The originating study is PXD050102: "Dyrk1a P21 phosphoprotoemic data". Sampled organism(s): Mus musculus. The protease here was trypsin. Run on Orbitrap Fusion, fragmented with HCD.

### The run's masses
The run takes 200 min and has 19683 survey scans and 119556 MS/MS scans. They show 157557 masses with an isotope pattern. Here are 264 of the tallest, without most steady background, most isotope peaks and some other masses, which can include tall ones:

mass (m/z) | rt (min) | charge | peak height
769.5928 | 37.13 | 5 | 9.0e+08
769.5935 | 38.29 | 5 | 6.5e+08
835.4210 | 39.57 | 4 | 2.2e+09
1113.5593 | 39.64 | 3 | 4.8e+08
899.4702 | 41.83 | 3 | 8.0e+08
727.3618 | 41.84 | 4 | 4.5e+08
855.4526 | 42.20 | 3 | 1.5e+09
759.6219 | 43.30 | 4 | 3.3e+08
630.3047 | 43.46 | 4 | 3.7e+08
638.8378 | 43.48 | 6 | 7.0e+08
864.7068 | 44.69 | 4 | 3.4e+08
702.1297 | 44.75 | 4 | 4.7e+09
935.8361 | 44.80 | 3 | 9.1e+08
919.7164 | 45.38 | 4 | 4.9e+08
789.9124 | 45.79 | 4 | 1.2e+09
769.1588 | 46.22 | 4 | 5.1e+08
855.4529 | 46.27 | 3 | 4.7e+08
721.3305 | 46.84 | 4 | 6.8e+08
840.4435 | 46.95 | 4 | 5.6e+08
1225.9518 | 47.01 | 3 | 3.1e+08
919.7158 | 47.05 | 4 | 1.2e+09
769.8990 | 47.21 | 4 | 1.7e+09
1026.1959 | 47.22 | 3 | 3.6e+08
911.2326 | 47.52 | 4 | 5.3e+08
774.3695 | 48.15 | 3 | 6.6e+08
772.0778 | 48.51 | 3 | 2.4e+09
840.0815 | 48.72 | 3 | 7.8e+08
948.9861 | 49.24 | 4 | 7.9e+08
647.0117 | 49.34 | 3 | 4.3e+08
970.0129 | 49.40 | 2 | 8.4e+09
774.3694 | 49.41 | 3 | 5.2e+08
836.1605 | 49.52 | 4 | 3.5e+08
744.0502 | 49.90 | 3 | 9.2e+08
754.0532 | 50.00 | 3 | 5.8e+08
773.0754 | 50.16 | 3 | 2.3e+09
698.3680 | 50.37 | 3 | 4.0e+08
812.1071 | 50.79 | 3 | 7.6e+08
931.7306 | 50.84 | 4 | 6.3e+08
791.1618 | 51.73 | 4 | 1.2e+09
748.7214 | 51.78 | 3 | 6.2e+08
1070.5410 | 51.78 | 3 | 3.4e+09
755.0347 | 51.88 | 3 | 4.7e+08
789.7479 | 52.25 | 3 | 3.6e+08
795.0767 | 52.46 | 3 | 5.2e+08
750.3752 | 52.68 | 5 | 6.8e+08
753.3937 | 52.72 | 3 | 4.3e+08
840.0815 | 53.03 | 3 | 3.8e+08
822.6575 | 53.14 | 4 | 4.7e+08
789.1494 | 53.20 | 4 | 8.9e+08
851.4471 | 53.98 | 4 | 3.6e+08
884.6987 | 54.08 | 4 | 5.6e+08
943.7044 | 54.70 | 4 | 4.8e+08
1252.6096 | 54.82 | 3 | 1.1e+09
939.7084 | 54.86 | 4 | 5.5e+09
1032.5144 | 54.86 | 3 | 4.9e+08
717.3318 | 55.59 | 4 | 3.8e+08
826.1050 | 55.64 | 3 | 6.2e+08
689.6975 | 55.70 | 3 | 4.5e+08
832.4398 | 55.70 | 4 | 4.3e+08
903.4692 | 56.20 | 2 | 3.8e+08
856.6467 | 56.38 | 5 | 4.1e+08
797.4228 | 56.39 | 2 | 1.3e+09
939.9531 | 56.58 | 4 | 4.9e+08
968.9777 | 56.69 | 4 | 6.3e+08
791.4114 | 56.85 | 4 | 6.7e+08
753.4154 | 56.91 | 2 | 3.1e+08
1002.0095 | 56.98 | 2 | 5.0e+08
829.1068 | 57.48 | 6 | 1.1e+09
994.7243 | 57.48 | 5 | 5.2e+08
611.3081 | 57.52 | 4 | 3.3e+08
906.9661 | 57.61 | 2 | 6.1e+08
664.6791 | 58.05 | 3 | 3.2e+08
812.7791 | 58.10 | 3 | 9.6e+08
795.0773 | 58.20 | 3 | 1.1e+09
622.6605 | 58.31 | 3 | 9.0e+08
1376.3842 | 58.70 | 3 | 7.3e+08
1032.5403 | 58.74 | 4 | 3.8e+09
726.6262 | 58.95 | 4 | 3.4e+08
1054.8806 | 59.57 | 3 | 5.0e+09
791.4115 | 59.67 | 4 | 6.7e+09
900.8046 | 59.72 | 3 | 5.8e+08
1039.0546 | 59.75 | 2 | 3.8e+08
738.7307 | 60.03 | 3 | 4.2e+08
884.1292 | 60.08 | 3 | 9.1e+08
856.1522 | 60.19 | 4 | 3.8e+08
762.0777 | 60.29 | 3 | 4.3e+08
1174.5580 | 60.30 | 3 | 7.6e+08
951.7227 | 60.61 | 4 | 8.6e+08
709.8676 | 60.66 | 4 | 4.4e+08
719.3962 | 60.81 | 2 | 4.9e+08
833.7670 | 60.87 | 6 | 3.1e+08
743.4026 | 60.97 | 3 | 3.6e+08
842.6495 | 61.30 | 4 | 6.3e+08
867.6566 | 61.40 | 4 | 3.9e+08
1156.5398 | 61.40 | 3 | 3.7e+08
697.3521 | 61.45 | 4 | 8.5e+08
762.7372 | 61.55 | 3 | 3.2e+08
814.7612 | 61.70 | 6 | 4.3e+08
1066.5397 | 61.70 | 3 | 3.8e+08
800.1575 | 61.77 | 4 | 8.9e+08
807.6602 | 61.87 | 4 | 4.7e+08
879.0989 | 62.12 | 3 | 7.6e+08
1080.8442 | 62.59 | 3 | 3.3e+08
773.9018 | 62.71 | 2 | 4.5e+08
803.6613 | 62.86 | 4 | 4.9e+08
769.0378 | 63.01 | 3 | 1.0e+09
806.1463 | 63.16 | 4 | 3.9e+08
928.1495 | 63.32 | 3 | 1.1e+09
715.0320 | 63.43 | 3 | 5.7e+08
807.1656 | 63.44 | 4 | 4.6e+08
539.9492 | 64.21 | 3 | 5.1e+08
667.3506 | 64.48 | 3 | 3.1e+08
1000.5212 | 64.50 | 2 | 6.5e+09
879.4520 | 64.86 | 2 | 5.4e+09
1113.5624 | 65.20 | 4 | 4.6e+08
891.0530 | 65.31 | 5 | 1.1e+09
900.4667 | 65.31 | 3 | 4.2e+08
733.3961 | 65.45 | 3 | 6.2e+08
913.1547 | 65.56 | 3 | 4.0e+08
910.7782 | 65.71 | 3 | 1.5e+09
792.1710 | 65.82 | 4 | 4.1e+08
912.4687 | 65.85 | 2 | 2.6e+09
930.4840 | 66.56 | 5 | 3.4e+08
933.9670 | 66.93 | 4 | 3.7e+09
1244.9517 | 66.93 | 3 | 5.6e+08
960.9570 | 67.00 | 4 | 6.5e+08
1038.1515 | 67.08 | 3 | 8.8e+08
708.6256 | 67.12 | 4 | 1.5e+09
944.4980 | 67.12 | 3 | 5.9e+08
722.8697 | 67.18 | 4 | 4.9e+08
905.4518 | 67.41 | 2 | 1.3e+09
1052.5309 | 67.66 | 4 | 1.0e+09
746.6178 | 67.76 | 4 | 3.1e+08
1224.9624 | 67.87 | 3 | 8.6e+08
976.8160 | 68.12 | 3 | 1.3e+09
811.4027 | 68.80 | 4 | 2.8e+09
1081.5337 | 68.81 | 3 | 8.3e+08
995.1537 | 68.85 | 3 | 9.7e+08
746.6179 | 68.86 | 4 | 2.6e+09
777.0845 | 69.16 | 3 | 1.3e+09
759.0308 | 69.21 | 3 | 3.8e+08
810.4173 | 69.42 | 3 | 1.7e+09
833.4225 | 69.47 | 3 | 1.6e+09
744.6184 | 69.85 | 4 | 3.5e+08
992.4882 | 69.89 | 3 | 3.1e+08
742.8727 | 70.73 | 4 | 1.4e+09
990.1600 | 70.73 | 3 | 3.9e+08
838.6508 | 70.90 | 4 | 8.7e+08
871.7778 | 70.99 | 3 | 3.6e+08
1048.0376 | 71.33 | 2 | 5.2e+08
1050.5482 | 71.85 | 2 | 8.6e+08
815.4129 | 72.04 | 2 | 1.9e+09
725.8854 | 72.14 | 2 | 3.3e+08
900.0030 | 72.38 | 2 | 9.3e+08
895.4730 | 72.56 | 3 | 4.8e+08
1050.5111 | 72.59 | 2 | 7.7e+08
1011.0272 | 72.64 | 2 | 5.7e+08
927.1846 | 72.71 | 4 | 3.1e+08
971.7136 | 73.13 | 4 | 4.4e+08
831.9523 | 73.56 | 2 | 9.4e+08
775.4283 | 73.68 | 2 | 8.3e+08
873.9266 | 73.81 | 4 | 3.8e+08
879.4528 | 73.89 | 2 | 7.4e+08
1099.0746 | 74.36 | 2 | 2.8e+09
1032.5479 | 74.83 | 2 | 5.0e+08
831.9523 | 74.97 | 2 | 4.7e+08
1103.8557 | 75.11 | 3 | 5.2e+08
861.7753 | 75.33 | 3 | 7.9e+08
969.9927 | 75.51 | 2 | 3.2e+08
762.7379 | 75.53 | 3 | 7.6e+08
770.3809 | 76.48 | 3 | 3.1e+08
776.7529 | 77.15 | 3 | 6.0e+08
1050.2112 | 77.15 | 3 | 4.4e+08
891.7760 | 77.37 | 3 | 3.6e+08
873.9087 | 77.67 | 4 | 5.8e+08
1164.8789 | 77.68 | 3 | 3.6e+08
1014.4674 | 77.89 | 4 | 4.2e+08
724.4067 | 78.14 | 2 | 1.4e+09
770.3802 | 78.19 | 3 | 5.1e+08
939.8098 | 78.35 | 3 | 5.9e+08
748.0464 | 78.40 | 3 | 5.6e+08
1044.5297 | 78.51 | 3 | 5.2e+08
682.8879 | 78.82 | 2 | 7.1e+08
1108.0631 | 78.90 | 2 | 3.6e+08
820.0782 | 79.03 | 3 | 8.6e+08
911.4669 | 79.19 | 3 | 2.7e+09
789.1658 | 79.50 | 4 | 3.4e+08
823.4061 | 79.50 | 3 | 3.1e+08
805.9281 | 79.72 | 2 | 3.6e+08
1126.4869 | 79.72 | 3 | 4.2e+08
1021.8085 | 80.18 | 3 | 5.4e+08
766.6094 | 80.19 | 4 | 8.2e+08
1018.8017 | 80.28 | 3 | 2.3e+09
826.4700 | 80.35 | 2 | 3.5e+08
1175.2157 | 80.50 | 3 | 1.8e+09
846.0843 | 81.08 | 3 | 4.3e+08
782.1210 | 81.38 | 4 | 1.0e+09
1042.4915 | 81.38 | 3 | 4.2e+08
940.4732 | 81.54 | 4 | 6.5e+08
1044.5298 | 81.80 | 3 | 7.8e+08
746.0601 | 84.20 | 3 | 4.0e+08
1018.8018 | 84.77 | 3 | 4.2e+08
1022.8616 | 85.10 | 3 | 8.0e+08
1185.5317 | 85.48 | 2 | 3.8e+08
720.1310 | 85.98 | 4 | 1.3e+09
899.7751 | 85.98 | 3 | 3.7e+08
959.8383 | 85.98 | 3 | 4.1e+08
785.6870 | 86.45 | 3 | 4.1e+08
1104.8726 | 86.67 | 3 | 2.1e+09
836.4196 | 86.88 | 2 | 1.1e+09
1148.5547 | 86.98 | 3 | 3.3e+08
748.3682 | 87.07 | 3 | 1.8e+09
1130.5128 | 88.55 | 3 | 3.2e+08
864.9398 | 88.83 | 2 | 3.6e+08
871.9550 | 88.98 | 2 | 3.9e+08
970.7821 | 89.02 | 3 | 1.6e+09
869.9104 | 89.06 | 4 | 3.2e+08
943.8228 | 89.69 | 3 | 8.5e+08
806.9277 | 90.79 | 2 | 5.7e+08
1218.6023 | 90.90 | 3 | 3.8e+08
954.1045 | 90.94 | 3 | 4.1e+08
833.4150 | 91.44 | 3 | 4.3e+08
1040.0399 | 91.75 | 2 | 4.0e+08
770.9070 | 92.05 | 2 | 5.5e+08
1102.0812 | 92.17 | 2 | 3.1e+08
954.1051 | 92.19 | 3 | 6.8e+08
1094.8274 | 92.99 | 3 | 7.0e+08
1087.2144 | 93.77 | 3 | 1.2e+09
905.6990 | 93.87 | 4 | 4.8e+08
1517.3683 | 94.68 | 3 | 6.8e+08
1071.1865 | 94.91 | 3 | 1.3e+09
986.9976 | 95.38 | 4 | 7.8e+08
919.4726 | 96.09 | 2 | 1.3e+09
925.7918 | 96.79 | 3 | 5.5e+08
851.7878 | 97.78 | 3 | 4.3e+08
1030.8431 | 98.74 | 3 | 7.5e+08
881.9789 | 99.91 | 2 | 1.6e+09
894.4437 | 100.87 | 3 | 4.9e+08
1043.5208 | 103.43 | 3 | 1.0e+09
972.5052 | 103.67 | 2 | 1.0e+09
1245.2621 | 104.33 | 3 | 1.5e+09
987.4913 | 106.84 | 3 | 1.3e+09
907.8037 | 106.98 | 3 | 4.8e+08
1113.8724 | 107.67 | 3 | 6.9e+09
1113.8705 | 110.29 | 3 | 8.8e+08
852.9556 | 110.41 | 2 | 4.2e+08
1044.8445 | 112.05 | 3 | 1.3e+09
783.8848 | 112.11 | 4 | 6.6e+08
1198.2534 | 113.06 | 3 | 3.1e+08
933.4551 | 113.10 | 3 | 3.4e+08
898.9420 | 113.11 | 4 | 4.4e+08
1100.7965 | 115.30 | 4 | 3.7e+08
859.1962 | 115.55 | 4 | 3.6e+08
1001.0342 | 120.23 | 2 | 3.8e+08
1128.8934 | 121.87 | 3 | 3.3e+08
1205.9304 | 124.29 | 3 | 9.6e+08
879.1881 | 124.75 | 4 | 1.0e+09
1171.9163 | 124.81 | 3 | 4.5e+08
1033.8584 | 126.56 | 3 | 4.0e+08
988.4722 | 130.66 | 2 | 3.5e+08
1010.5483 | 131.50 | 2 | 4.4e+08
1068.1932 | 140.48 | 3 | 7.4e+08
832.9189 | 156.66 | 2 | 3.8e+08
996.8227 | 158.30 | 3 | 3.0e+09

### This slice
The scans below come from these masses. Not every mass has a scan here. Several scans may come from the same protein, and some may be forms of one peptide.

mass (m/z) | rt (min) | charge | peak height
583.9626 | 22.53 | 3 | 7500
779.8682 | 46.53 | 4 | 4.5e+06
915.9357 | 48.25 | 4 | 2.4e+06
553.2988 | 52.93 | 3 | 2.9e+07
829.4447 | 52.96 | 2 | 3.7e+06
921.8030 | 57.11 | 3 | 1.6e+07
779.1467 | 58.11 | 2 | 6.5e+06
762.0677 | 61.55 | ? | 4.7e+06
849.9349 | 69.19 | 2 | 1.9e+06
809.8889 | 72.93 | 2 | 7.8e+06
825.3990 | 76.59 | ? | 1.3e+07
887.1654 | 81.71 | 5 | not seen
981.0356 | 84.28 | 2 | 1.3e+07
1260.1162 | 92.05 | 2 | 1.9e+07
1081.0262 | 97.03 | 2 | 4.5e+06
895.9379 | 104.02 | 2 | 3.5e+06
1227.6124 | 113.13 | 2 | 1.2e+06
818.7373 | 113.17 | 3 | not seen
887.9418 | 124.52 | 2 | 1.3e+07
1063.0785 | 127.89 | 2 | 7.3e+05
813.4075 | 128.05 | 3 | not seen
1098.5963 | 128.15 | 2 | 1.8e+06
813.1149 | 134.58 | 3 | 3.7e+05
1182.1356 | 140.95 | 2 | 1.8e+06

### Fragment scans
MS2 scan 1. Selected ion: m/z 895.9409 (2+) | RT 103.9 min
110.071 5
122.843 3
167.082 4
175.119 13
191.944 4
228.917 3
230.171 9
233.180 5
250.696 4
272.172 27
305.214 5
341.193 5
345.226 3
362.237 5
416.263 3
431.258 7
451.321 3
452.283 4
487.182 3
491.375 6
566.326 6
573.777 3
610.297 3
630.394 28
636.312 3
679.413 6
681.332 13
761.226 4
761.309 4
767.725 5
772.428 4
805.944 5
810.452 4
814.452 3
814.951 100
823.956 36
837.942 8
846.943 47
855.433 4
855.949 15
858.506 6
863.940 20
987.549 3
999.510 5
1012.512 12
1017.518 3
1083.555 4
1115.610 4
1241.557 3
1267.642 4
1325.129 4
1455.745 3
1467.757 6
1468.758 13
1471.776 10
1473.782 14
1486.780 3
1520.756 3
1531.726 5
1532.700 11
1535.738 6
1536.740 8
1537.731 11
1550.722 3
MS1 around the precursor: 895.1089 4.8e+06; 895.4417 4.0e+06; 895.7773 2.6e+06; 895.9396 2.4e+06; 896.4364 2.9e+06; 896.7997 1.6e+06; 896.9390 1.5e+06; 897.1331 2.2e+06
Best hit: [TMTpro]-GS[Phospho]M[Oxidation]QELDTLAGLR [0.99]
From: A-type voltage-gated potassium channel KCND1 (Kcnd1, Q03719)
Peak identities:
* 175.12 = y1
* 305.21 = tag ion
* 345.23 = y3
* 362.24 = b1
* 416.26 = y4
* 431.26 = b2-H3PO4
* 630.39 = y6
* 846.94 = precursor-H3PO4++
* 858.51 = y8
* 863.94 = precursor-CH4SO++
* 987.55 = y9
* 1115.61 = y10

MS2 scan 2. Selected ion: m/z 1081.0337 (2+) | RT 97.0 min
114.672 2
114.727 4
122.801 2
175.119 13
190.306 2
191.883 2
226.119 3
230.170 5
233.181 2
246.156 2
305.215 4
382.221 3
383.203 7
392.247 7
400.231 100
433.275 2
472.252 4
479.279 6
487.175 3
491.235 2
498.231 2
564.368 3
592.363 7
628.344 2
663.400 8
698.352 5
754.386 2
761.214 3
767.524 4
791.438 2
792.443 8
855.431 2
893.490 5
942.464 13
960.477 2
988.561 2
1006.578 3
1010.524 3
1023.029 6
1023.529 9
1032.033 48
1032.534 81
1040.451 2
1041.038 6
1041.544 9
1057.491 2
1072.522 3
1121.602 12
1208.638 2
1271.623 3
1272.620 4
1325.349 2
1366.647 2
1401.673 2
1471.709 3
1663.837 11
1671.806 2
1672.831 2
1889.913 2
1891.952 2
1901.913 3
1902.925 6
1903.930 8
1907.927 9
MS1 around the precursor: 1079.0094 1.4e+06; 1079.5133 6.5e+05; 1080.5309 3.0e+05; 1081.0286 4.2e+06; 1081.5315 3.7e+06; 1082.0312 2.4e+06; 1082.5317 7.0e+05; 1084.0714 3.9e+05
Best hit: [TMTpro]-SSLAETLDSTGS[Phospho]LDPQR [0.75] / [TMTpro]-SSLAETLDST[Phospho]GSLDPQR [0.15]
From: Solute carrier family 23 member 2 (Slc23a2, Q9EPR4)
Peak identities for the first candidate:
* 175.12 = y1
* 226.12 = int PQ
* 305.22 = tag ion
* 382.22 = y3-H2O
* 383.20 = y3-NH3
* 392.25 = b1
* 400.23 = y3
* 479.28 = b2
* 498.23 = y4-NH3
* 564.37 = a3
* 592.36 = b3
* 628.34 = y5
* 663.40 = b4
* 754.39 = y7-H3PO4
* 792.44 = b5
* 855.43 = y8-H3PO4
* 893.49 = b6
* 942.46 = y9-H3PO4
* 988.56 = b7-H2O
* 1006.58 = b7
* 1032.03 = precursor-H3PO4++
* 1032.53 = precursor-H3PO4++ isotope
* 1040.45 = y9
* 1057.49 = y10-H3PO4
* 1121.60 = b8
* 1208.64 = b9
* 1271.62 = y12-H3PO4
* 1272.62 = y12-H3PO4 isotope
* 1471.71 = y14-H3PO4
* 1663.84 = b14-H3PO4
* 1671.81 = y16-H3PO4

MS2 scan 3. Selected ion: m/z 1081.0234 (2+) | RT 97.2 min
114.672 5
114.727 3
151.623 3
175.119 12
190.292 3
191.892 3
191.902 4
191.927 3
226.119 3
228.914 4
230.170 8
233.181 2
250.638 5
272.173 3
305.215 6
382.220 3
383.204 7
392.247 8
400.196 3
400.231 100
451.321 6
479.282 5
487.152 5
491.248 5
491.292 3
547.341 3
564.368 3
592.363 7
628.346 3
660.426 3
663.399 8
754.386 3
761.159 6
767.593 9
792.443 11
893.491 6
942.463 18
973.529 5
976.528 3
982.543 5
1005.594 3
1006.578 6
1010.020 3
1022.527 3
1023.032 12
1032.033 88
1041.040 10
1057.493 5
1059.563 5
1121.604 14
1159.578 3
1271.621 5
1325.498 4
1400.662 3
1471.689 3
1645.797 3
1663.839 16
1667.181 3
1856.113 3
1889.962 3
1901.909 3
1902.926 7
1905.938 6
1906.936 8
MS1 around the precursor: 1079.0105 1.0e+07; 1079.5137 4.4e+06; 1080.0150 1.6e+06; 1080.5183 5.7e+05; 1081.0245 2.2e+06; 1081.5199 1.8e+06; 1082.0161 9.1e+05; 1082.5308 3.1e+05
Best hit: [TMTpro]-SSLAETLDSTGS[Phospho]LDPQR [0.75] / [TMTpro]-SSLAETLDST[Phospho]GSLDPQR [0.15] / [TMTpro]-SSLAETLDS[Phospho]TGSLDPQR [0.10]
From: Solute carrier family 23 member 2 (Slc23a2, Q9EPR4)
Peak identities for the first candidate:
* 175.12 = y1
* 226.12 = int PQ
* 305.22 = tag ion
* 382.22 = y3-H2O
* 383.20 = y3-NH3
* 392.25 = b1
* 400.23 = y3
* 479.28 = b2
* 564.37 = a3
* 592.36 = b3
* 628.35 = y5
* 663.40 = b4
* 754.39 = y7-H3PO4
* 792.44 = b5
* 893.49 = b6
* 942.46 = y9-H3PO4
* 1006.58 = b7
* 1032.03 = precursor-H3PO4++
* 1057.49 = y10-H3PO4
* 1121.60 = b8
* 1271.62 = y12-H3PO4
* 1400.66 = y13-H3PO4
* 1663.84 = b14-H3PO4

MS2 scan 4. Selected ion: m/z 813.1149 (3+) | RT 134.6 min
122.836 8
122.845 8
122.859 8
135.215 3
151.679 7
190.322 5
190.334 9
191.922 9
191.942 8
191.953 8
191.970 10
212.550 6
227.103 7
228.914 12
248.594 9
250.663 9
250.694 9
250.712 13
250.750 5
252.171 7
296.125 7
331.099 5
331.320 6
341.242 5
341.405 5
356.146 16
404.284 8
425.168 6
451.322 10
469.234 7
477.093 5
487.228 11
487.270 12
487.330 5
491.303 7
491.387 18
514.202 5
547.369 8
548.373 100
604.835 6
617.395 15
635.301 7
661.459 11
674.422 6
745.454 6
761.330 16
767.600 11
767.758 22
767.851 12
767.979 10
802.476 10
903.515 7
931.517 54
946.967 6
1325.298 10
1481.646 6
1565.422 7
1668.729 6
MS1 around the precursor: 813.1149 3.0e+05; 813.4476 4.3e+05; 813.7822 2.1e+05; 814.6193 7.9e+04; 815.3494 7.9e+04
Best hit: [TMTpro]-VAAAGAGEPLS[Phospho]PEELLPK[TMTpro] [0.99]
From: Mitochondrial import receptor subunit TOM22 homolog (Tomm22, Q9CPQ3)
Peak identities:
* 356.15 = int PEE
* 404.28 = b1
* 451.32 = y1
* 469.23 = int PEEL
* 548.37 = y2
* 617.40 = b4
* 661.46 = y3
* 674.42 = b5
* 745.45 = b6
* 802.48 = b7
* 931.52 = b8

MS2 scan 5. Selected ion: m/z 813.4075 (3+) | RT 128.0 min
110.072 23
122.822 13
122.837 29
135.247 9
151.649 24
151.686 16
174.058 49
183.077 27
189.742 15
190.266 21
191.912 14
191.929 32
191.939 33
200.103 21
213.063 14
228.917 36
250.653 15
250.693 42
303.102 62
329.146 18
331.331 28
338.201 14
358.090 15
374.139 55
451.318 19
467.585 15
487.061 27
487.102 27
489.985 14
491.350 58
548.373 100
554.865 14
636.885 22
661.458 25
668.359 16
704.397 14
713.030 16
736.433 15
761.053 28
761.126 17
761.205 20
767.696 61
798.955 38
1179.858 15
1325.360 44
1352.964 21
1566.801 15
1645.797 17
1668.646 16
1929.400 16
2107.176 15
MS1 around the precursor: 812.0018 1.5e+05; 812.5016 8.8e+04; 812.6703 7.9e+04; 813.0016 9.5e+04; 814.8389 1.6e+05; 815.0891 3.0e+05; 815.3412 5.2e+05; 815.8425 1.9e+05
Best hit: [Acetyl]-MEAQELGS[Phospho]PTPTYHLLPK[TMTpro] [0.55] / [Acetyl]-MEAQELGSPT[Phospho]PTYHLLPK[TMTpro] [0.35]
From: Y+L amino acid transporter 2 (Slc7a6, Q8BGK6)
Peak identities for the first candidate:
* 110.07 = imm H
* 174.06 = b1
* 303.10 = b2
* 329.15 = int EAQ
* 374.14 = b3
* 451.32 = y1
* 548.37 = y2
* 636.89 = y8++
* 661.46 = y3
* 798.96 = y12-H3PO4++

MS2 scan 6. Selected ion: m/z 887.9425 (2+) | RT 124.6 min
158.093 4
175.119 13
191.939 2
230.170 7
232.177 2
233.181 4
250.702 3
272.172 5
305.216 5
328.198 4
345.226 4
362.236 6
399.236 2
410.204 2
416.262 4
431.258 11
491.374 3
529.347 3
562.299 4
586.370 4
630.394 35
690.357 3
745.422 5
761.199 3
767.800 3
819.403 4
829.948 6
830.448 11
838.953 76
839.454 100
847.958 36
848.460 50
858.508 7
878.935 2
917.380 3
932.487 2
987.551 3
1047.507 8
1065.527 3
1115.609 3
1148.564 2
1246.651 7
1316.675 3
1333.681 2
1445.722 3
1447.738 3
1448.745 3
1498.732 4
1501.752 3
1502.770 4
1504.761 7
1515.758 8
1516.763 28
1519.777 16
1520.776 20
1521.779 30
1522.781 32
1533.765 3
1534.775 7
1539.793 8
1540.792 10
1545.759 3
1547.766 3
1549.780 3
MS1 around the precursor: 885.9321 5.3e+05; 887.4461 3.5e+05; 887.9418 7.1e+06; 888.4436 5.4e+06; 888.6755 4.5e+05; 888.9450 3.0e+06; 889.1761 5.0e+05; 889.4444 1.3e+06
Against scan 1, the neutral mass is about 16.00 Da lighter. Recurring here: scan 1's b1, y1, y3, y4, y6, y8, y9 and y10.
Best hit: [TMTpro]-GS[Phospho]MQELDTLAGLR [0.99]
From: A-type voltage-gated potassium channel KCND1 (Kcnd1, Q03719)
Peak identities:
* 158.09 = y1-NH3
* 175.12 = y1
* 305.22 = tag ion
* 328.20 = y3-NH3
* 345.23 = y3
* 362.24 = b1
* 399.24 = y4-NH3
* 416.26 = y4
* 431.26 = b2-H3PO4
* 529.35 = y5
* 562.30 = b3-H3PO4
* 630.39 = y6
* 690.36 = b4-H3PO4
* 745.42 = y7
* 819.40 = b5-H3PO4
* 838.95 = precursor-H3PO4++
* 839.45 = precursor-H3PO4++ isotope
* 858.51 = y8
* 878.94 = precursor-H2O++
* 917.38 = b5
* 932.49 = b6-H3PO4
* 987.55 = y9
* 1047.51 = b7-H3PO4
* 1115.61 = y10
* 1148.56 = b8-H3PO4
* 1246.65 = y11

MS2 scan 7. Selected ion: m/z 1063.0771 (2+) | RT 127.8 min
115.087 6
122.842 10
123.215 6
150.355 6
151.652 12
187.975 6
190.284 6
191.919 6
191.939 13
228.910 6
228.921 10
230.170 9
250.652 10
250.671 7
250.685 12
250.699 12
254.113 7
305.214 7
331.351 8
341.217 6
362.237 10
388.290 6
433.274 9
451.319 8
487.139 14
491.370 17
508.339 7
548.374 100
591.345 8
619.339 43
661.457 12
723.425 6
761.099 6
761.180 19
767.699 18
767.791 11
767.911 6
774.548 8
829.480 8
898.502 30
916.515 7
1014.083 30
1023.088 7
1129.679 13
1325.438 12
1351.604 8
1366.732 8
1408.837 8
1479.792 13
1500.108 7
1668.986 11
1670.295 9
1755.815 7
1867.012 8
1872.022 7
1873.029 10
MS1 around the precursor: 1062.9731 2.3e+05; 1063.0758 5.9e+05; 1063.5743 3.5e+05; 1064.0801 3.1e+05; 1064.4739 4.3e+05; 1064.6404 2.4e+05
Relative to scan 4, this peptide measures about 312.18 Da lighter. Shared peaks include scan 4's y1, y2 and y3. Moved by the same mass: that scan's b5 to 362.24 (b1 here), b6 to 433.27 (b2 here), b8 to 619.34 (b4 here).
Best hit: [TMTpro]-GAGEPLS[Phospho]PEELLPK[TMTpro] [0.99]
From: Mitochondrial import receptor subunit TOM22 homolog (Tomm22, Q9CPQ3)
Peak identities:
* 305.21 = tag ion
* 362.24 = b1
* 433.27 = b2
* 451.32 = y1
* 548.37 = y2
* 591.35 = a4
* 619.34 = b4
* 661.46 = y3
* 774.55 = y4
* 829.48 = b6
* 898.50 = b7-H3PO4
* 1014.08 = precursor-H3PO4++
* 1129.68 = y7
* 1351.60 = b10
* 1366.73 = b11-H3PO4
* 1408.84 = y10-H3PO4
* 1479.79 = b12-H3PO4

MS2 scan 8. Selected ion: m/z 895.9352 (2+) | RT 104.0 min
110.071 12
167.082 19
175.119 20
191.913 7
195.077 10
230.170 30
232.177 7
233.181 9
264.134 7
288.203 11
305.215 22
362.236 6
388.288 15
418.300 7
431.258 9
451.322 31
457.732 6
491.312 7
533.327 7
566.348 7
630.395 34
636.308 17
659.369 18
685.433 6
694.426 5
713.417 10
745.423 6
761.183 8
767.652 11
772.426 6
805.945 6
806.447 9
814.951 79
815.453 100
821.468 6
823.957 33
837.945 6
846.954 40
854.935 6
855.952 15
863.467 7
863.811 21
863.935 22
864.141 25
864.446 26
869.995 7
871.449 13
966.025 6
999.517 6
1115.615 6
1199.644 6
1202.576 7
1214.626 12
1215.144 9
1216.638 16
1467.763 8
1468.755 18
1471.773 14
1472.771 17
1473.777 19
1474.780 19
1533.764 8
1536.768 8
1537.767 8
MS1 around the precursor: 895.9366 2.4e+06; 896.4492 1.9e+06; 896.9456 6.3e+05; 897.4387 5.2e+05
The same precursor as scan 1 and at about the same time. Recurring here: scan 1's b1, y1, y6 and y10.
Best hit: [TMTpro]-GS[Phospho]M[Oxidation]QELDTLAGLR [0.90]
From: A-type voltage-gated potassium channel KCND1 (Kcnd1, Q03719)
Peak identities:
* 175.12 = y1
* 288.20 = y2
* 305.22 = tag ion
* 362.24 = b1
* 431.26 = b2-H3PO4
* 630.40 = y6
* 745.42 = y7
* 846.95 = precursor-H3PO4++
* 863.94 = precursor-CH4SO++
* 1115.62 = y10

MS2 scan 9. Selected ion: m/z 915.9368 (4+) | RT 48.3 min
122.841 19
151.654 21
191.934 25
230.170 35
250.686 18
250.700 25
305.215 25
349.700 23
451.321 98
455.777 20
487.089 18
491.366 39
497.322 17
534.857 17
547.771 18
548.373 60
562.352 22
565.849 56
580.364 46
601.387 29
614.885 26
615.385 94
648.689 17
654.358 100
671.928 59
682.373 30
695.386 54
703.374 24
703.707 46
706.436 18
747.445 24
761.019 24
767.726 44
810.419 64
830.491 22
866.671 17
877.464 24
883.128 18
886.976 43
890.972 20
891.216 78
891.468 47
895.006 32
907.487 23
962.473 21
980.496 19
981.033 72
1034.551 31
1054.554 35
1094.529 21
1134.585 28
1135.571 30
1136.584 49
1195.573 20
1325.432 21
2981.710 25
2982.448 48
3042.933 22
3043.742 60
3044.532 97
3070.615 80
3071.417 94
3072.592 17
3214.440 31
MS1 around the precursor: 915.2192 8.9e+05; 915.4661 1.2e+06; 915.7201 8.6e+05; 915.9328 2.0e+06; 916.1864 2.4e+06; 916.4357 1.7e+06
Best hit: [TMTpro]-K[TMTpro]QQHVISTEEGDM[Oxidation]METNS[Phospho]TDDEK[TMTpro] [0.65] / [TMTpro]-K[TMTpro]QQHVISTEEGDM[Oxidation]METNST[Phospho]DDEK[TMTpro] [0.35]
From: Histone deacetylase complex subunit SAP130 (Sap130, Q8BIH0)
Peak identities for the first candidate:
* 305.22 = tag ion
* 451.32 = y1
* 497.32 = b3++
* 547.77 = y7-H3PO4++
* 562.35 = y2-H2O
* 565.85 = b4++
* 580.36 = y2
* 615.39 = b5++
* 654.36 = b12+++
* 671.93 = b6++
* 695.39 = y3
* 703.37 = b13+++
* 703.71 = b13+++ isotope
* 706.44 = b7-H2O++
* 810.42 = y4
* 830.49 = b9++
* 895.01 = b10++
* 980.50 = y6-H3PO4
* 981.03 = b12++
* 1054.55 = b13++
* 1094.53 = y7-H3PO4
* 1195.57 = y8-H3PO4

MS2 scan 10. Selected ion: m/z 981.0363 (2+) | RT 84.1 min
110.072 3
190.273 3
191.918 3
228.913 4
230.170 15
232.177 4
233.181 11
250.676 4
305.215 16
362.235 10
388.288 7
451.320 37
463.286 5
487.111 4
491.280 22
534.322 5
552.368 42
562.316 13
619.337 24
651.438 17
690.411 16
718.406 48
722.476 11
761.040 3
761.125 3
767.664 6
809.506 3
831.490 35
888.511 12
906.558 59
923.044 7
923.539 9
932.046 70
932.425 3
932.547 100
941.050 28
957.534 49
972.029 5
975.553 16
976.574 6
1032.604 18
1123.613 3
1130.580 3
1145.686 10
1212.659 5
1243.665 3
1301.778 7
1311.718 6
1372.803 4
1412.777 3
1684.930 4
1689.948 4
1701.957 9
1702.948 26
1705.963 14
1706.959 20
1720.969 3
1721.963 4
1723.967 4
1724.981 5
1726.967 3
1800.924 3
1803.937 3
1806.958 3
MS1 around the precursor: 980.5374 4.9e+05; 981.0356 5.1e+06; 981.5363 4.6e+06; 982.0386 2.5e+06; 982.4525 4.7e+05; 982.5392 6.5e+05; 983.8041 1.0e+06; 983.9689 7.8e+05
Best hit: [TMTpro]-GEAGVLGS[Phospho]PSAVTK[TMTpro] [0.99]
From: Unconventional myosin-IXa (Myo9a, Q8C170)
Peak identities:
* 305.22 = tag ion
* 362.24 = b1
* 451.32 = y1
* 463.29 = a2
* 491.28 = b2
* 534.32 = a3
* 552.37 = y2
* 562.32 = b3
* 619.34 = b4
* 651.44 = y3
* 690.41 = a5
* 718.41 = b5
* 722.48 = y4
* 809.51 = y5
* 831.49 = b6
* 888.51 = b7
* 906.56 = y6
* 932.05 = precursor-H3PO4++
* 932.55 = precursor-H3PO4++ isotope
* 957.53 = b8-H3PO4
* 972.03 = precursor-H2O++
* 1032.60 = y8-H3PO4
* 1130.58 = y8
* 1145.69 = y9-H3PO4
* 1212.66 = b11-H3PO4
* 1243.67 = y9
* 1301.78 = y11-H3PO4
* 1311.72 = b12-H3PO4
* 1372.80 = y12-H3PO4
* 1412.78 = b13-H3PO4

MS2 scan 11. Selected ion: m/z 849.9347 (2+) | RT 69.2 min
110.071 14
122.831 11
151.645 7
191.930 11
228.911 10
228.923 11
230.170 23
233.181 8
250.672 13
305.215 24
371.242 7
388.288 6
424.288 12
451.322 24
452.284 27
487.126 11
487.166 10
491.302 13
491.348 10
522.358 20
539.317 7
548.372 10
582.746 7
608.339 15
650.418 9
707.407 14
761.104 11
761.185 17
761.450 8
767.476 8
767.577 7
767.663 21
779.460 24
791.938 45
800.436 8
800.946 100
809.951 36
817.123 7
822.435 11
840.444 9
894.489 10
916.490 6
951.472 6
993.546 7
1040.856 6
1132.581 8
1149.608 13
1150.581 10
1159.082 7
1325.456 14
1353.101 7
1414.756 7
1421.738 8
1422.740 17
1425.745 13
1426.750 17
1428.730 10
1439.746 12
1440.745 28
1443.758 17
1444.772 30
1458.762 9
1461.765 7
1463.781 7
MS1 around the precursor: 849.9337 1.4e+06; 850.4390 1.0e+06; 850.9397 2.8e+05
Best hit: [TMTpro]-FSS[Phospho]VDEQAK[TMTpro] [0.98]
From: Unconventional myosin-IXa (Myo9a, Q8C170)
Peak identities:
* 305.22 = tag ion
* 424.29 = a1
* 451.32 = y1
* 452.28 = b1
* 522.36 = y2
* 539.32 = b2
* 608.34 = b3-H3PO4
* 650.42 = y3
* 707.41 = b4-H3PO4
* 761.45 = y4-H2O
* 779.46 = y4
* 800.95 = precursor-H3PO4++
* 822.44 = b5-H3PO4
* 894.49 = y5
* 951.47 = b6-H3PO4
* 1149.61 = y8-H3PO4
* 1150.58 = b8-H3PO4

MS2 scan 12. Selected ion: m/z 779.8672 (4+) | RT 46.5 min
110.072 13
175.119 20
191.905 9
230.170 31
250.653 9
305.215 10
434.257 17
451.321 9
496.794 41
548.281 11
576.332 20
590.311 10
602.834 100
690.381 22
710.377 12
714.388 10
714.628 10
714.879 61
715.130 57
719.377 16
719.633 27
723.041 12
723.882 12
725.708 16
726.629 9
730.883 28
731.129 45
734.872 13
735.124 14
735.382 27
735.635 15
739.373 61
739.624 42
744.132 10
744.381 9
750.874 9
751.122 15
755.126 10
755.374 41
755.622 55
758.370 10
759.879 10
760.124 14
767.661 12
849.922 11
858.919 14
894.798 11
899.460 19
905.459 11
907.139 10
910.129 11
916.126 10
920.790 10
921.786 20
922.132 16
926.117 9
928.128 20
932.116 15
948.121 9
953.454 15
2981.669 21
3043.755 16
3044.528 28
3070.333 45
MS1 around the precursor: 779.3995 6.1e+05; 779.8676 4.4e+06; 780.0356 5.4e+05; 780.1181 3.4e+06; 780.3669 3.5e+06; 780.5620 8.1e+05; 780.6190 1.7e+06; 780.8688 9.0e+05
Best hit: [TMTpro]-ES[Phospho]SM[Oxidation]DFSK[TMTpro]ES[Phospho]PDK[TMTpro]QQER [0.45] / [TMTpro]-ESS[Phospho]M[Oxidation]DFSK[TMTpro]ES[Phospho]PDK[TMTpro]QQER [0.30] / [TMTpro]-ESSM[Oxidation]DFS[Phospho]K[TMTpro]ES[Phospho]PDK[TMTpro]QQER [0.05]
From: Unconventional myosin-IXa (Myo9a, Q8C170), if the peptide is right
Peak identities for the first candidate:
* 175.12 = y1
* 305.22 = tag ion
* 434.26 = b1
* 496.79 = y5++
* 590.31 = b3-H3PO4
* 602.83 = y7++
* 723.04 = y12+++
* 755.37 = precursor-H3PO4++++
* 755.62 = precursor-H3PO4++++ isotope

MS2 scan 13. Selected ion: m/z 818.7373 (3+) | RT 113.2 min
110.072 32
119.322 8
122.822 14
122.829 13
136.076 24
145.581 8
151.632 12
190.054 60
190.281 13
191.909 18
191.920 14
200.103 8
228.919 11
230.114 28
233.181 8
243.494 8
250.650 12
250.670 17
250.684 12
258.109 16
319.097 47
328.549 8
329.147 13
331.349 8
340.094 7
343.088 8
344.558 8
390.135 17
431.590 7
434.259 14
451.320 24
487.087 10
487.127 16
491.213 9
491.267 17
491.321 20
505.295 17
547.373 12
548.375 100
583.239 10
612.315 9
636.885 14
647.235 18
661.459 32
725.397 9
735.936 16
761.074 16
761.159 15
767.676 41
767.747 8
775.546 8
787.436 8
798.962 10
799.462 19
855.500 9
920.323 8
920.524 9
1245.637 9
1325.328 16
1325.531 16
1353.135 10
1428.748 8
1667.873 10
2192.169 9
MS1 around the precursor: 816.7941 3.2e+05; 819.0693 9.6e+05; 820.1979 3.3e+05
Best hit: [Acetyl]-M[Oxidation]EAQELGS[Phospho]PTPTYHLLPK[TMTpro] [0.98]
From: Y+L amino acid transporter 2 (Slc7a6, Q8BGK6)
Peak identities:
* 110.07 = imm H
* 136.08 = imm Y
* 190.05 = b1
* 319.10 = b2
* 329.15 = int EAQ
* 390.14 = b3
* 451.32 = y1
* 548.38 = y2
* 583.24 = b5-CH4SO
* 612.32 = int PTYHL
* 636.89 = y8++
* 647.24 = b5
* 661.46 = y3
* 725.40 = int PTYHLL
* 735.94 = y10++
* 798.96 = y12-H3PO4++
* 799.46 = y12-H3PO4++ isotope
* 855.50 = y13-H3PO4++

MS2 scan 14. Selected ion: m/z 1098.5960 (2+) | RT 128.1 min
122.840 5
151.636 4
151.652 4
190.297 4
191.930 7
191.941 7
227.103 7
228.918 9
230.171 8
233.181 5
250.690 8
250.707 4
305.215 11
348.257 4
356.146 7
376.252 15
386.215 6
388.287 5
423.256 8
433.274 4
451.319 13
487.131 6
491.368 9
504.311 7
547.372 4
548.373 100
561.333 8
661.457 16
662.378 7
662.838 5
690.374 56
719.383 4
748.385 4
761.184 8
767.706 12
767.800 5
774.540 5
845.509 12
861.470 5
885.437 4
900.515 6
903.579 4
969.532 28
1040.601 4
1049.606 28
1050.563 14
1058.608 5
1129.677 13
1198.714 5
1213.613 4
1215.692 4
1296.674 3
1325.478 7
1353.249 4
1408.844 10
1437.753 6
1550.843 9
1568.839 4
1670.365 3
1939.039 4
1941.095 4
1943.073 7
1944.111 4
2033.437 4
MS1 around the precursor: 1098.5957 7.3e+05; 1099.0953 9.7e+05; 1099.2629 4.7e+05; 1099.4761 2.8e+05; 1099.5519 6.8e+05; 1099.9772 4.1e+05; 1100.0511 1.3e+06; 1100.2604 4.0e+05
Against scan 7, this peptide measures about 71.04 Da heavier. Shared peaks include that scan's y1, y2, y3, y4 and y7. Moved by the same mass: that scan's b1 to 433.27 (b2 here), b2 to 504.31 (b3 here), b4 to 690.37 (b5 here), b6 to 900.52 (b7 here).
Best hit: [TMTpro]-AGAGEPLS[Phospho]PEELLPK[TMTpro] [0.99]
From: Mitochondrial import receptor subunit TOM22 homolog (Tomm22, Q9CPQ3)
Peak identities:
* 227.10 = int EP
* 305.22 = tag ion
* 348.26 = a1
* 356.15 = int PEE
* 376.25 = b1
* 433.27 = b2
* 451.32 = y1
* 504.31 = b3
* 548.37 = y2
* 561.33 = b4
* 661.46 = y3
* 662.38 = a5
* 690.37 = b5
* 774.54 = y4
* 900.52 = b7
* 903.58 = y5
* 969.53 = b8-H3PO4
* 1049.61 = precursor-H3PO4++
* 1129.68 = y7
* 1296.67 = y8
* 1408.84 = y10-H3PO4
* 1437.75 = b12-H3PO4
* 1550.84 = b13-H3PO4

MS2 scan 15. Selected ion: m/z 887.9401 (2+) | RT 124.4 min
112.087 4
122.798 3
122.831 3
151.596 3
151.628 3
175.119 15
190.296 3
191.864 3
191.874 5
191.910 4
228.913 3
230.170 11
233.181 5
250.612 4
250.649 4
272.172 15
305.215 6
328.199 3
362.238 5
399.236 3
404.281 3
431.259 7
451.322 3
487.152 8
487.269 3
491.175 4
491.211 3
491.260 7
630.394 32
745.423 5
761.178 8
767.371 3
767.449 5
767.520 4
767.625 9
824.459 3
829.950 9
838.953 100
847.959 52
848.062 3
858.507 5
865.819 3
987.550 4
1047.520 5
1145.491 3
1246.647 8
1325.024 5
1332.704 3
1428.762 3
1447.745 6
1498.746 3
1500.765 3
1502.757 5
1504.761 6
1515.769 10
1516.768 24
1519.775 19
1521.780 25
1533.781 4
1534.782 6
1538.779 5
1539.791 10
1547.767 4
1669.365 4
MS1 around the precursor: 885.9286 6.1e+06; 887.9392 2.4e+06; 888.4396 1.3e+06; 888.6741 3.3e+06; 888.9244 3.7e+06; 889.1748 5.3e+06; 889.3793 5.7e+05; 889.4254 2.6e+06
Same precursor as scan 6 and at about the same time. The peaks in common include scan 6's b1, y1, y6, y7, y8, y9 and y11.
Best hit: [TMTpro]-GS[Phospho]MQELDTLAGLR [0.99]
From: A-type voltage-gated potassium channel KCND1 (Kcnd1, Q03719)
Peak identities:
* 112.09 = imm R-NH3
* 175.12 = y1
* 305.22 = tag ion
* 328.20 = y3-NH3
* 362.24 = b1
* 399.24 = y4-NH3
* 431.26 = b2-H3PO4
* 630.39 = y6
* 745.42 = y7
* 838.95 = precursor-H3PO4++
* 858.51 = y8
* 987.55 = y9
* 1047.52 = b7-H3PO4
* 1145.49 = b7
* 1246.65 = y11

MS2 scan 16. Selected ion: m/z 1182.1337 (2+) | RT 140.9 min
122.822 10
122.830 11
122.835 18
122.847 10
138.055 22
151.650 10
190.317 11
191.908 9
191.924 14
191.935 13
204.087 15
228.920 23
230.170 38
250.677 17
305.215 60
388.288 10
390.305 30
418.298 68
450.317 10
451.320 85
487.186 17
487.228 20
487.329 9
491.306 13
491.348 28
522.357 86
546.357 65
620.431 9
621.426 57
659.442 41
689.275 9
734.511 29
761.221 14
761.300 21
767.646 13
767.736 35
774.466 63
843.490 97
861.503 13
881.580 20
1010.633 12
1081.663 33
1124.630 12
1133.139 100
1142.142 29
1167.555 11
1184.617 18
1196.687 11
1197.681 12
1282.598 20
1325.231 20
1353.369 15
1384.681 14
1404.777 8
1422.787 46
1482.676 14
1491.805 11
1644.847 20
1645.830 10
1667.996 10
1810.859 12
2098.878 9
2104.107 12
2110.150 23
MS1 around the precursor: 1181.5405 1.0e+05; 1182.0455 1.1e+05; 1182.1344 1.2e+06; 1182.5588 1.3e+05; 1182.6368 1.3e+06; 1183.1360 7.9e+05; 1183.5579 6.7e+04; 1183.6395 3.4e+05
Best hit: [TMTpro]-LQLDS[Phospho]PEDAEFIVAK[TMTpro] [0.99]
From: 26S proteasome non-ATPase regulatory subunit 3 (Psmd3, P14685)
Peak identities:
* 305.22 = tag ion
* 390.31 = a1
* 418.30 = b1
* 451.32 = y1
* 522.36 = y2
* 546.36 = b2
* 621.43 = y3
* 659.44 = b3
* 689.28 = int PEDAEF
* 734.51 = y4
* 774.47 = b4
* 843.49 = b5-H3PO4
* 881.58 = y5
* 1010.63 = y6
* 1081.66 = y7
* 1133.14 = precursor-H3PO4++
* 1167.56 = b7
* 1184.62 = b8-H3PO4
* 1196.69 = y8
* 1197.68 = y8 isotope
* 1282.60 = b8
* 1384.68 = b10-H3PO4
* 1404.78 = y10-H2O
* 1422.79 = y10
* 1482.68 = b10
* 1491.81 = y11-H3PO4
* 1644.85 = b12-H3PO4

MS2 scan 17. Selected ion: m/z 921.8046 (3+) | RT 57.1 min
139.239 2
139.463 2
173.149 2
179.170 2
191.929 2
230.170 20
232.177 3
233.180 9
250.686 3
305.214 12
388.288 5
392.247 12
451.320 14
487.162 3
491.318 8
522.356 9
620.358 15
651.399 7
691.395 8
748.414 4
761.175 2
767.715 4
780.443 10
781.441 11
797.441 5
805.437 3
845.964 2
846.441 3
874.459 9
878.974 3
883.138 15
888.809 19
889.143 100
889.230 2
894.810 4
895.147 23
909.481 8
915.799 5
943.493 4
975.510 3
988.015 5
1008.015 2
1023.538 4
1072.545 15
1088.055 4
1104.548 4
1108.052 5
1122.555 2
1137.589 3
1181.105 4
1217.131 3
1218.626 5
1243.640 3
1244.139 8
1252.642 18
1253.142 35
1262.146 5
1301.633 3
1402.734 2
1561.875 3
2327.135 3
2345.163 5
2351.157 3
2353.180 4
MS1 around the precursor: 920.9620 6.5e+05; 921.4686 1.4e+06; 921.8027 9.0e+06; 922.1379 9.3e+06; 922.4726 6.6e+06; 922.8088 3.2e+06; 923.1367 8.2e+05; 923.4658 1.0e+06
Best hit: [TMTpro]-SVEAGGS[Phospho]TEGK[TMTpro]YEEEAK[TMTpro] [0.90] / [TMTpro]-SVEAGGST[Phospho]EGK[TMTpro]YEEEAK[TMTpro] [0.10]
From: Solute carrier family 23 member 2 (Slc23a2, Q9EPR4)
Peak identities for the first candidate:
* 305.21 = tag ion
* 392.25 = b1
* 451.32 = y1
* 491.32 = b2
* 522.36 = y2
* 620.36 = b3
* 651.40 = y3
* 691.40 = b4
* 748.41 = b5
* 780.44 = y4
* 781.44 = y8++
* 797.44 = b11-H3PO4++
* 805.44 = b6
* 845.96 = y9++
* 874.46 = b7-H3PO4
* 878.97 = b12-H3PO4++
* 889.14 = precursor-H3PO4+++
* 909.48 = y5
* 915.80 = precursor-H2O+++
* 943.49 = b13-H3PO4++
* 975.51 = b8-H3PO4
* 988.02 = y13-H3PO4++
* 1008.02 = b14-H3PO4++
* 1023.54 = y14-H3PO4++
* 1072.55 = y6
* 1088.06 = y15-H3PO4++
* 1104.55 = b9-H3PO4
* 1108.05 = b16-H3PO4++
* 1137.59 = y16-H3PO4++
* 1561.88 = y8

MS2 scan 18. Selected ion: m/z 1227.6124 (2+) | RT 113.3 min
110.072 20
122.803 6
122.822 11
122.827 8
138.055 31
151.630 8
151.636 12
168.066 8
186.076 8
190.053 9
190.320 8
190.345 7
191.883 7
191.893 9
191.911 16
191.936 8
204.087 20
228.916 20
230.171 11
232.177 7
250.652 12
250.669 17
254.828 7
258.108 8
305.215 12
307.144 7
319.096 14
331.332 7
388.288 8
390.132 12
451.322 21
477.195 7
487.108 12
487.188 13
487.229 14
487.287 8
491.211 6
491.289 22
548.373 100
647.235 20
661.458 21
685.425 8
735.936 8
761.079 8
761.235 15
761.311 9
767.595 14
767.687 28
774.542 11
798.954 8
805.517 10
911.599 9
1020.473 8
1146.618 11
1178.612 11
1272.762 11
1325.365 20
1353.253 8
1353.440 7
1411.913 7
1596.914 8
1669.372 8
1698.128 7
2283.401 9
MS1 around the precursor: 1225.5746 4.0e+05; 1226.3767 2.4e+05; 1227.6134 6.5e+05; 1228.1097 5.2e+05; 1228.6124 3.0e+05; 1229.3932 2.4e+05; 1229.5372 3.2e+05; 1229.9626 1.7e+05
Same neutral mass as scan 13, in a different charge state and at about the same time. Recurring here: that scan's b1, b2, b3, b5, y1, y2, y3 and y10++.
Best hit: [Acetyl]-M[Oxidation]EAQELGS[Phospho]PTPTYHLLPK[TMTpro] [0.95]
From: Y+L amino acid transporter 2 (Slc7a6, Q8BGK6)
Peak identities:
* 110.07 = imm H
* 190.05 = b1
* 305.22 = tag ion
* 319.10 = b2
* 390.13 = b3
* 451.32 = y1
* 548.37 = y2
* 647.24 = b5
* 661.46 = y3
* 735.94 = y10++
* 774.54 = y4
* 798.95 = y12-H3PO4++
* 911.60 = y5
* 1178.61 = precursor-H3PO4++
* 1272.76 = y8
* 1596.91 = y12-H3PO4

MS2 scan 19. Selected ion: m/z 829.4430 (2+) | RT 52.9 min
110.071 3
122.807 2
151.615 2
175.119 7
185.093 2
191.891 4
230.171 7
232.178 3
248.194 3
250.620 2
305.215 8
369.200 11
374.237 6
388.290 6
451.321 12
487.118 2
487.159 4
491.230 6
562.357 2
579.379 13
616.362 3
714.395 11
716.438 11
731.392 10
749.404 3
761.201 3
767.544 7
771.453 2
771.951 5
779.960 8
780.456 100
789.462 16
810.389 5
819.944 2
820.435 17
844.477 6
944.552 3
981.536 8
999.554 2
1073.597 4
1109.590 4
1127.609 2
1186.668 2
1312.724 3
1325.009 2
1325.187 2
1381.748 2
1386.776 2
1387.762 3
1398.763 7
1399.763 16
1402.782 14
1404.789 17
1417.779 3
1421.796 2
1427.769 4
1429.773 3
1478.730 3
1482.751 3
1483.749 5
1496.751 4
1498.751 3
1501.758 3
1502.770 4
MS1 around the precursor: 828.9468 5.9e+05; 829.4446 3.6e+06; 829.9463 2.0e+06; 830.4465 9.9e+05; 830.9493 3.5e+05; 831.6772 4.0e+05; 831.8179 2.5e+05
Best hit: [TMTpro]-S[Phospho]LEDLHQK[TMTpro] [0.99]
From: Unconventional myosin-IXa (Myo9a, Q8C170)
Peak identities:
* 110.07 = imm H
* 305.22 = tag ion
* 451.32 = y1
* 562.36 = y2-NH3
* 579.38 = y2
* 616.36 = b3-H3PO4
* 716.44 = y3
* 731.39 = b4-H3PO4
* 780.46 = precursor-H3PO4++
* 820.44 = precursor-H2O++
* 844.48 = b5-H3PO4
* 944.55 = y5
* 981.54 = b6-H3PO4
* 1073.60 = y6
* 1109.59 = b7-H3PO4
* 1186.67 = y7

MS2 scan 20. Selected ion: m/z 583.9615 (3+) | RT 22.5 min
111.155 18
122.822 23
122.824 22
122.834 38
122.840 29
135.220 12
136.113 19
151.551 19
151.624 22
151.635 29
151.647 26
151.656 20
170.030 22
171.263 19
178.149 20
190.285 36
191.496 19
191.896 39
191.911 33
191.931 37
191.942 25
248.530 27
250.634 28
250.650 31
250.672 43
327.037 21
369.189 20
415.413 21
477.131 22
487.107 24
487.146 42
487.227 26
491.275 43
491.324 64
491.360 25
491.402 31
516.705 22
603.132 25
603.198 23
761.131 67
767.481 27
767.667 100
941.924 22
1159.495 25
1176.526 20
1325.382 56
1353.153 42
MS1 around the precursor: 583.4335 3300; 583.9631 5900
Best hit: no confident match

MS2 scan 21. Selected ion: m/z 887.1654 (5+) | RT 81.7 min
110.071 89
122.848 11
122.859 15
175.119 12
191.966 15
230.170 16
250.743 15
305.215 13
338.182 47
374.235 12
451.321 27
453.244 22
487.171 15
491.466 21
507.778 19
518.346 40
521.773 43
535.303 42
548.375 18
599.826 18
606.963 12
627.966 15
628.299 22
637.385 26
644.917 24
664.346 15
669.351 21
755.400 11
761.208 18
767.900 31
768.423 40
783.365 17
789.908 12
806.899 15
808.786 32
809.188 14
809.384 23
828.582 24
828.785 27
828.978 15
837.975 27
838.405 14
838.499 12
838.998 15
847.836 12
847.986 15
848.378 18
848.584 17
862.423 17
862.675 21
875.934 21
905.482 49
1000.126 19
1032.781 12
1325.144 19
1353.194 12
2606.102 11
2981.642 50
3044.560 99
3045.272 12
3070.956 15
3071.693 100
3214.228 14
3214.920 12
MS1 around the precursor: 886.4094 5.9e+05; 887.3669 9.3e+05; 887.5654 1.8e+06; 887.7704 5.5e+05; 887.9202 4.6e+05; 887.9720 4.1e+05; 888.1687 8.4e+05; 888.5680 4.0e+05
Best hit: [TMTpro]-SYNVHHPWETGHC[Carbamidomethyl]LS[Phospho]EGS[Phospho]DS[Phospho]S[Phospho]LEEPSK[TMTpro]DYR [0.70]
From: G patch domain-containing protein 2 (Gpatch2, Q7TQC7), if the peptide is right
Peak identities:
* 110.07 = imm H
* 175.12 = y1
* 305.22 = tag ion
* 338.18 = y2
* 453.24 = b5++
* 521.77 = b6++
* 535.30 = y6++
* 599.83 = y7++
* 664.35 = y8++
* 669.35 = b3
* 755.40 = y10-H3PO4++
* 768.42 = b4
* 806.90 = b11++
* 905.48 = b5

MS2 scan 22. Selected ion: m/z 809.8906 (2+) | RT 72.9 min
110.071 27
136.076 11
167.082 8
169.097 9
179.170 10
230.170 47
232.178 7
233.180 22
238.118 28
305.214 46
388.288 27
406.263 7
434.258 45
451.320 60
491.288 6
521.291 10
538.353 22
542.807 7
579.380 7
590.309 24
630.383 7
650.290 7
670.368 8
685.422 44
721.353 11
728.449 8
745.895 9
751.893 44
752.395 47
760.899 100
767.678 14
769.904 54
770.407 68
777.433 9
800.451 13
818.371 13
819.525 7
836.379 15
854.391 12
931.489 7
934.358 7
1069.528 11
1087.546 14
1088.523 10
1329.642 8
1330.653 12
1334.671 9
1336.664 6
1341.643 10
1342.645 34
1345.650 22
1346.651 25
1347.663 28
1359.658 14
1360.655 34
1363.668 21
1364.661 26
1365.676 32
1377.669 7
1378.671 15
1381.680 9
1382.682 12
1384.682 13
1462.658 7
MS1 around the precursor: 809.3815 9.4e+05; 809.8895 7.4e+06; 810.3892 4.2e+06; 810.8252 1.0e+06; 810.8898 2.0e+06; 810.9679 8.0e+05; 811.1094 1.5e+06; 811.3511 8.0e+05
Best hit: [TMTpro]-ESS[Phospho]MDFSK[TMTpro] [0.98]
From: Unconventional myosin-IXa (Myo9a, Q8C170)
Peak identities:
* 305.21 = tag ion
* 406.26 = a1
* 434.26 = b1
* 451.32 = y1
* 521.29 = b2
* 538.35 = y2
* 590.31 = b3-H3PO4
* 685.42 = y3
* 721.35 = b4-H3PO4
* 760.90 = precursor-H3PO4++
* 800.45 = y4
* 836.38 = b5-H3PO4
* 931.49 = y5
* 934.36 = b5
* 1087.55 = y7-H3PO4

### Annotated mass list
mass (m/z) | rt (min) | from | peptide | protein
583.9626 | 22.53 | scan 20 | unlabelled | -
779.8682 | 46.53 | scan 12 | [TMTpro]-ES[Phospho]SM[Oxidation]DFSK[TMTpro]ES[Phospho]PDK[TMTpro]QQER (only a guess) | Myo9a, if the peptide is right
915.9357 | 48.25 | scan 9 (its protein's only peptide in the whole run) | [TMTpro]-K[TMTpro]QQHVISTEEGDM[Oxidation]METNS[Phospho]TDDEK[TMTpro] (site uncertain) | Sap130 (rests on one peptide)
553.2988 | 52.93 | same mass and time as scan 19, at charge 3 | [TMTpro]-S[Phospho]LEDLHQK[TMTpro] | Myo9a
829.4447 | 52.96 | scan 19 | [TMTpro]-S[Phospho]LEDLHQK[TMTpro] | Myo9a
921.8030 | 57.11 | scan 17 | [TMTpro]-SVEAGGS[Phospho]TEGK[TMTpro]YEEEAK[TMTpro] (site uncertain) | Slc23a2
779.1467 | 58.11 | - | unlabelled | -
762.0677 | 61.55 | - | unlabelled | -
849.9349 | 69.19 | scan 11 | [TMTpro]-FSS[Phospho]VDEQAK[TMTpro] | Myo9a
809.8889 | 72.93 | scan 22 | [TMTpro]-ESS[Phospho]MDFSK[TMTpro] | Myo9a
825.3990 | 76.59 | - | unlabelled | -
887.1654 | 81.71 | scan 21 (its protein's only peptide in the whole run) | [TMTpro]-SYNVHHPWETGHC[Carbamidomethyl]LS[Phospho]EGS[Phospho]DS[Phospho]S[Phospho]LEEPSK[TMTpro]DYR (uncertain) | Gpatch2, if the peptide is right (rests on one peptide)
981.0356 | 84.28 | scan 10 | [TMTpro]-GEAGVLGS[Phospho]PSAVTK[TMTpro] | Myo9a
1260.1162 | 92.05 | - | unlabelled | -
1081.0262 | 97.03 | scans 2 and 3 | [TMTpro]-SSLAETLDSTGS[Phospho]LDPQR (site uncertain) | Slc23a2
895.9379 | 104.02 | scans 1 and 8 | [TMTpro]-GS[Phospho]M[Oxidation]QELDTLAGLR | Kcnd1
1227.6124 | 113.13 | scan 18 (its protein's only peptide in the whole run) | [Acetyl]-M[Oxidation]EAQELGS[Phospho]PTPTYHLLPK[TMTpro] | Slc7a6 (rests on one peptide)
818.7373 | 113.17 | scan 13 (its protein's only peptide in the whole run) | [Acetyl]-M[Oxidation]EAQELGS[Phospho]PTPTYHLLPK[TMTpro] | Slc7a6 (rests on one peptide)
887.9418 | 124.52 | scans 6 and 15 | [TMTpro]-GS[Phospho]MQELDTLAGLR | Kcnd1
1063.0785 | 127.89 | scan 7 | [TMTpro]-GAGEPLS[Phospho]PEELLPK[TMTpro] | Tomm22
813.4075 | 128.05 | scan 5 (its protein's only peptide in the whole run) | [Acetyl]-MEAQELGS[Phospho]PTPTYHLLPK[TMTpro] (site uncertain) | Slc7a6 (rests on one peptide)
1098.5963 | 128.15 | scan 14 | [TMTpro]-AGAGEPLS[Phospho]PEELLPK[TMTpro] | Tomm22
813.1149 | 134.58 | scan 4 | [TMTpro]-VAAAGAGEPLS[Phospho]PEELLPK[TMTpro] | Tomm22
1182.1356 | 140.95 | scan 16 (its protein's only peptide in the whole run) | [TMTpro]-LQLDS[Phospho]PEDAEFIVAK[TMTpro] | Psmd3 (rests on one peptide)

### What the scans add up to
- Scans 2, 3 and 17: 2 peptides of Solute carrier family 23 member 2 (Slc23a2, Q9EPR4). These scans cover residues 12-28 and 70-86 of its 648 residues.
- Scans 4, 7 and 14: 3 peptides of Mitochondrial import receptor subunit TOM22 homolog (Tomm22, Q9CPQ3). These scans cover residues 5-22 of its 142 residues.
- Scans 10, 11, 19 and 22: 4 peptides of Unconventional myosin-IXa (Myo9a, Q8C170). These scans cover residues 1222-1229, 1259-1266, 1576-1589 and 1722-1730 of its 2542 residues. Scan 12 may belong here too.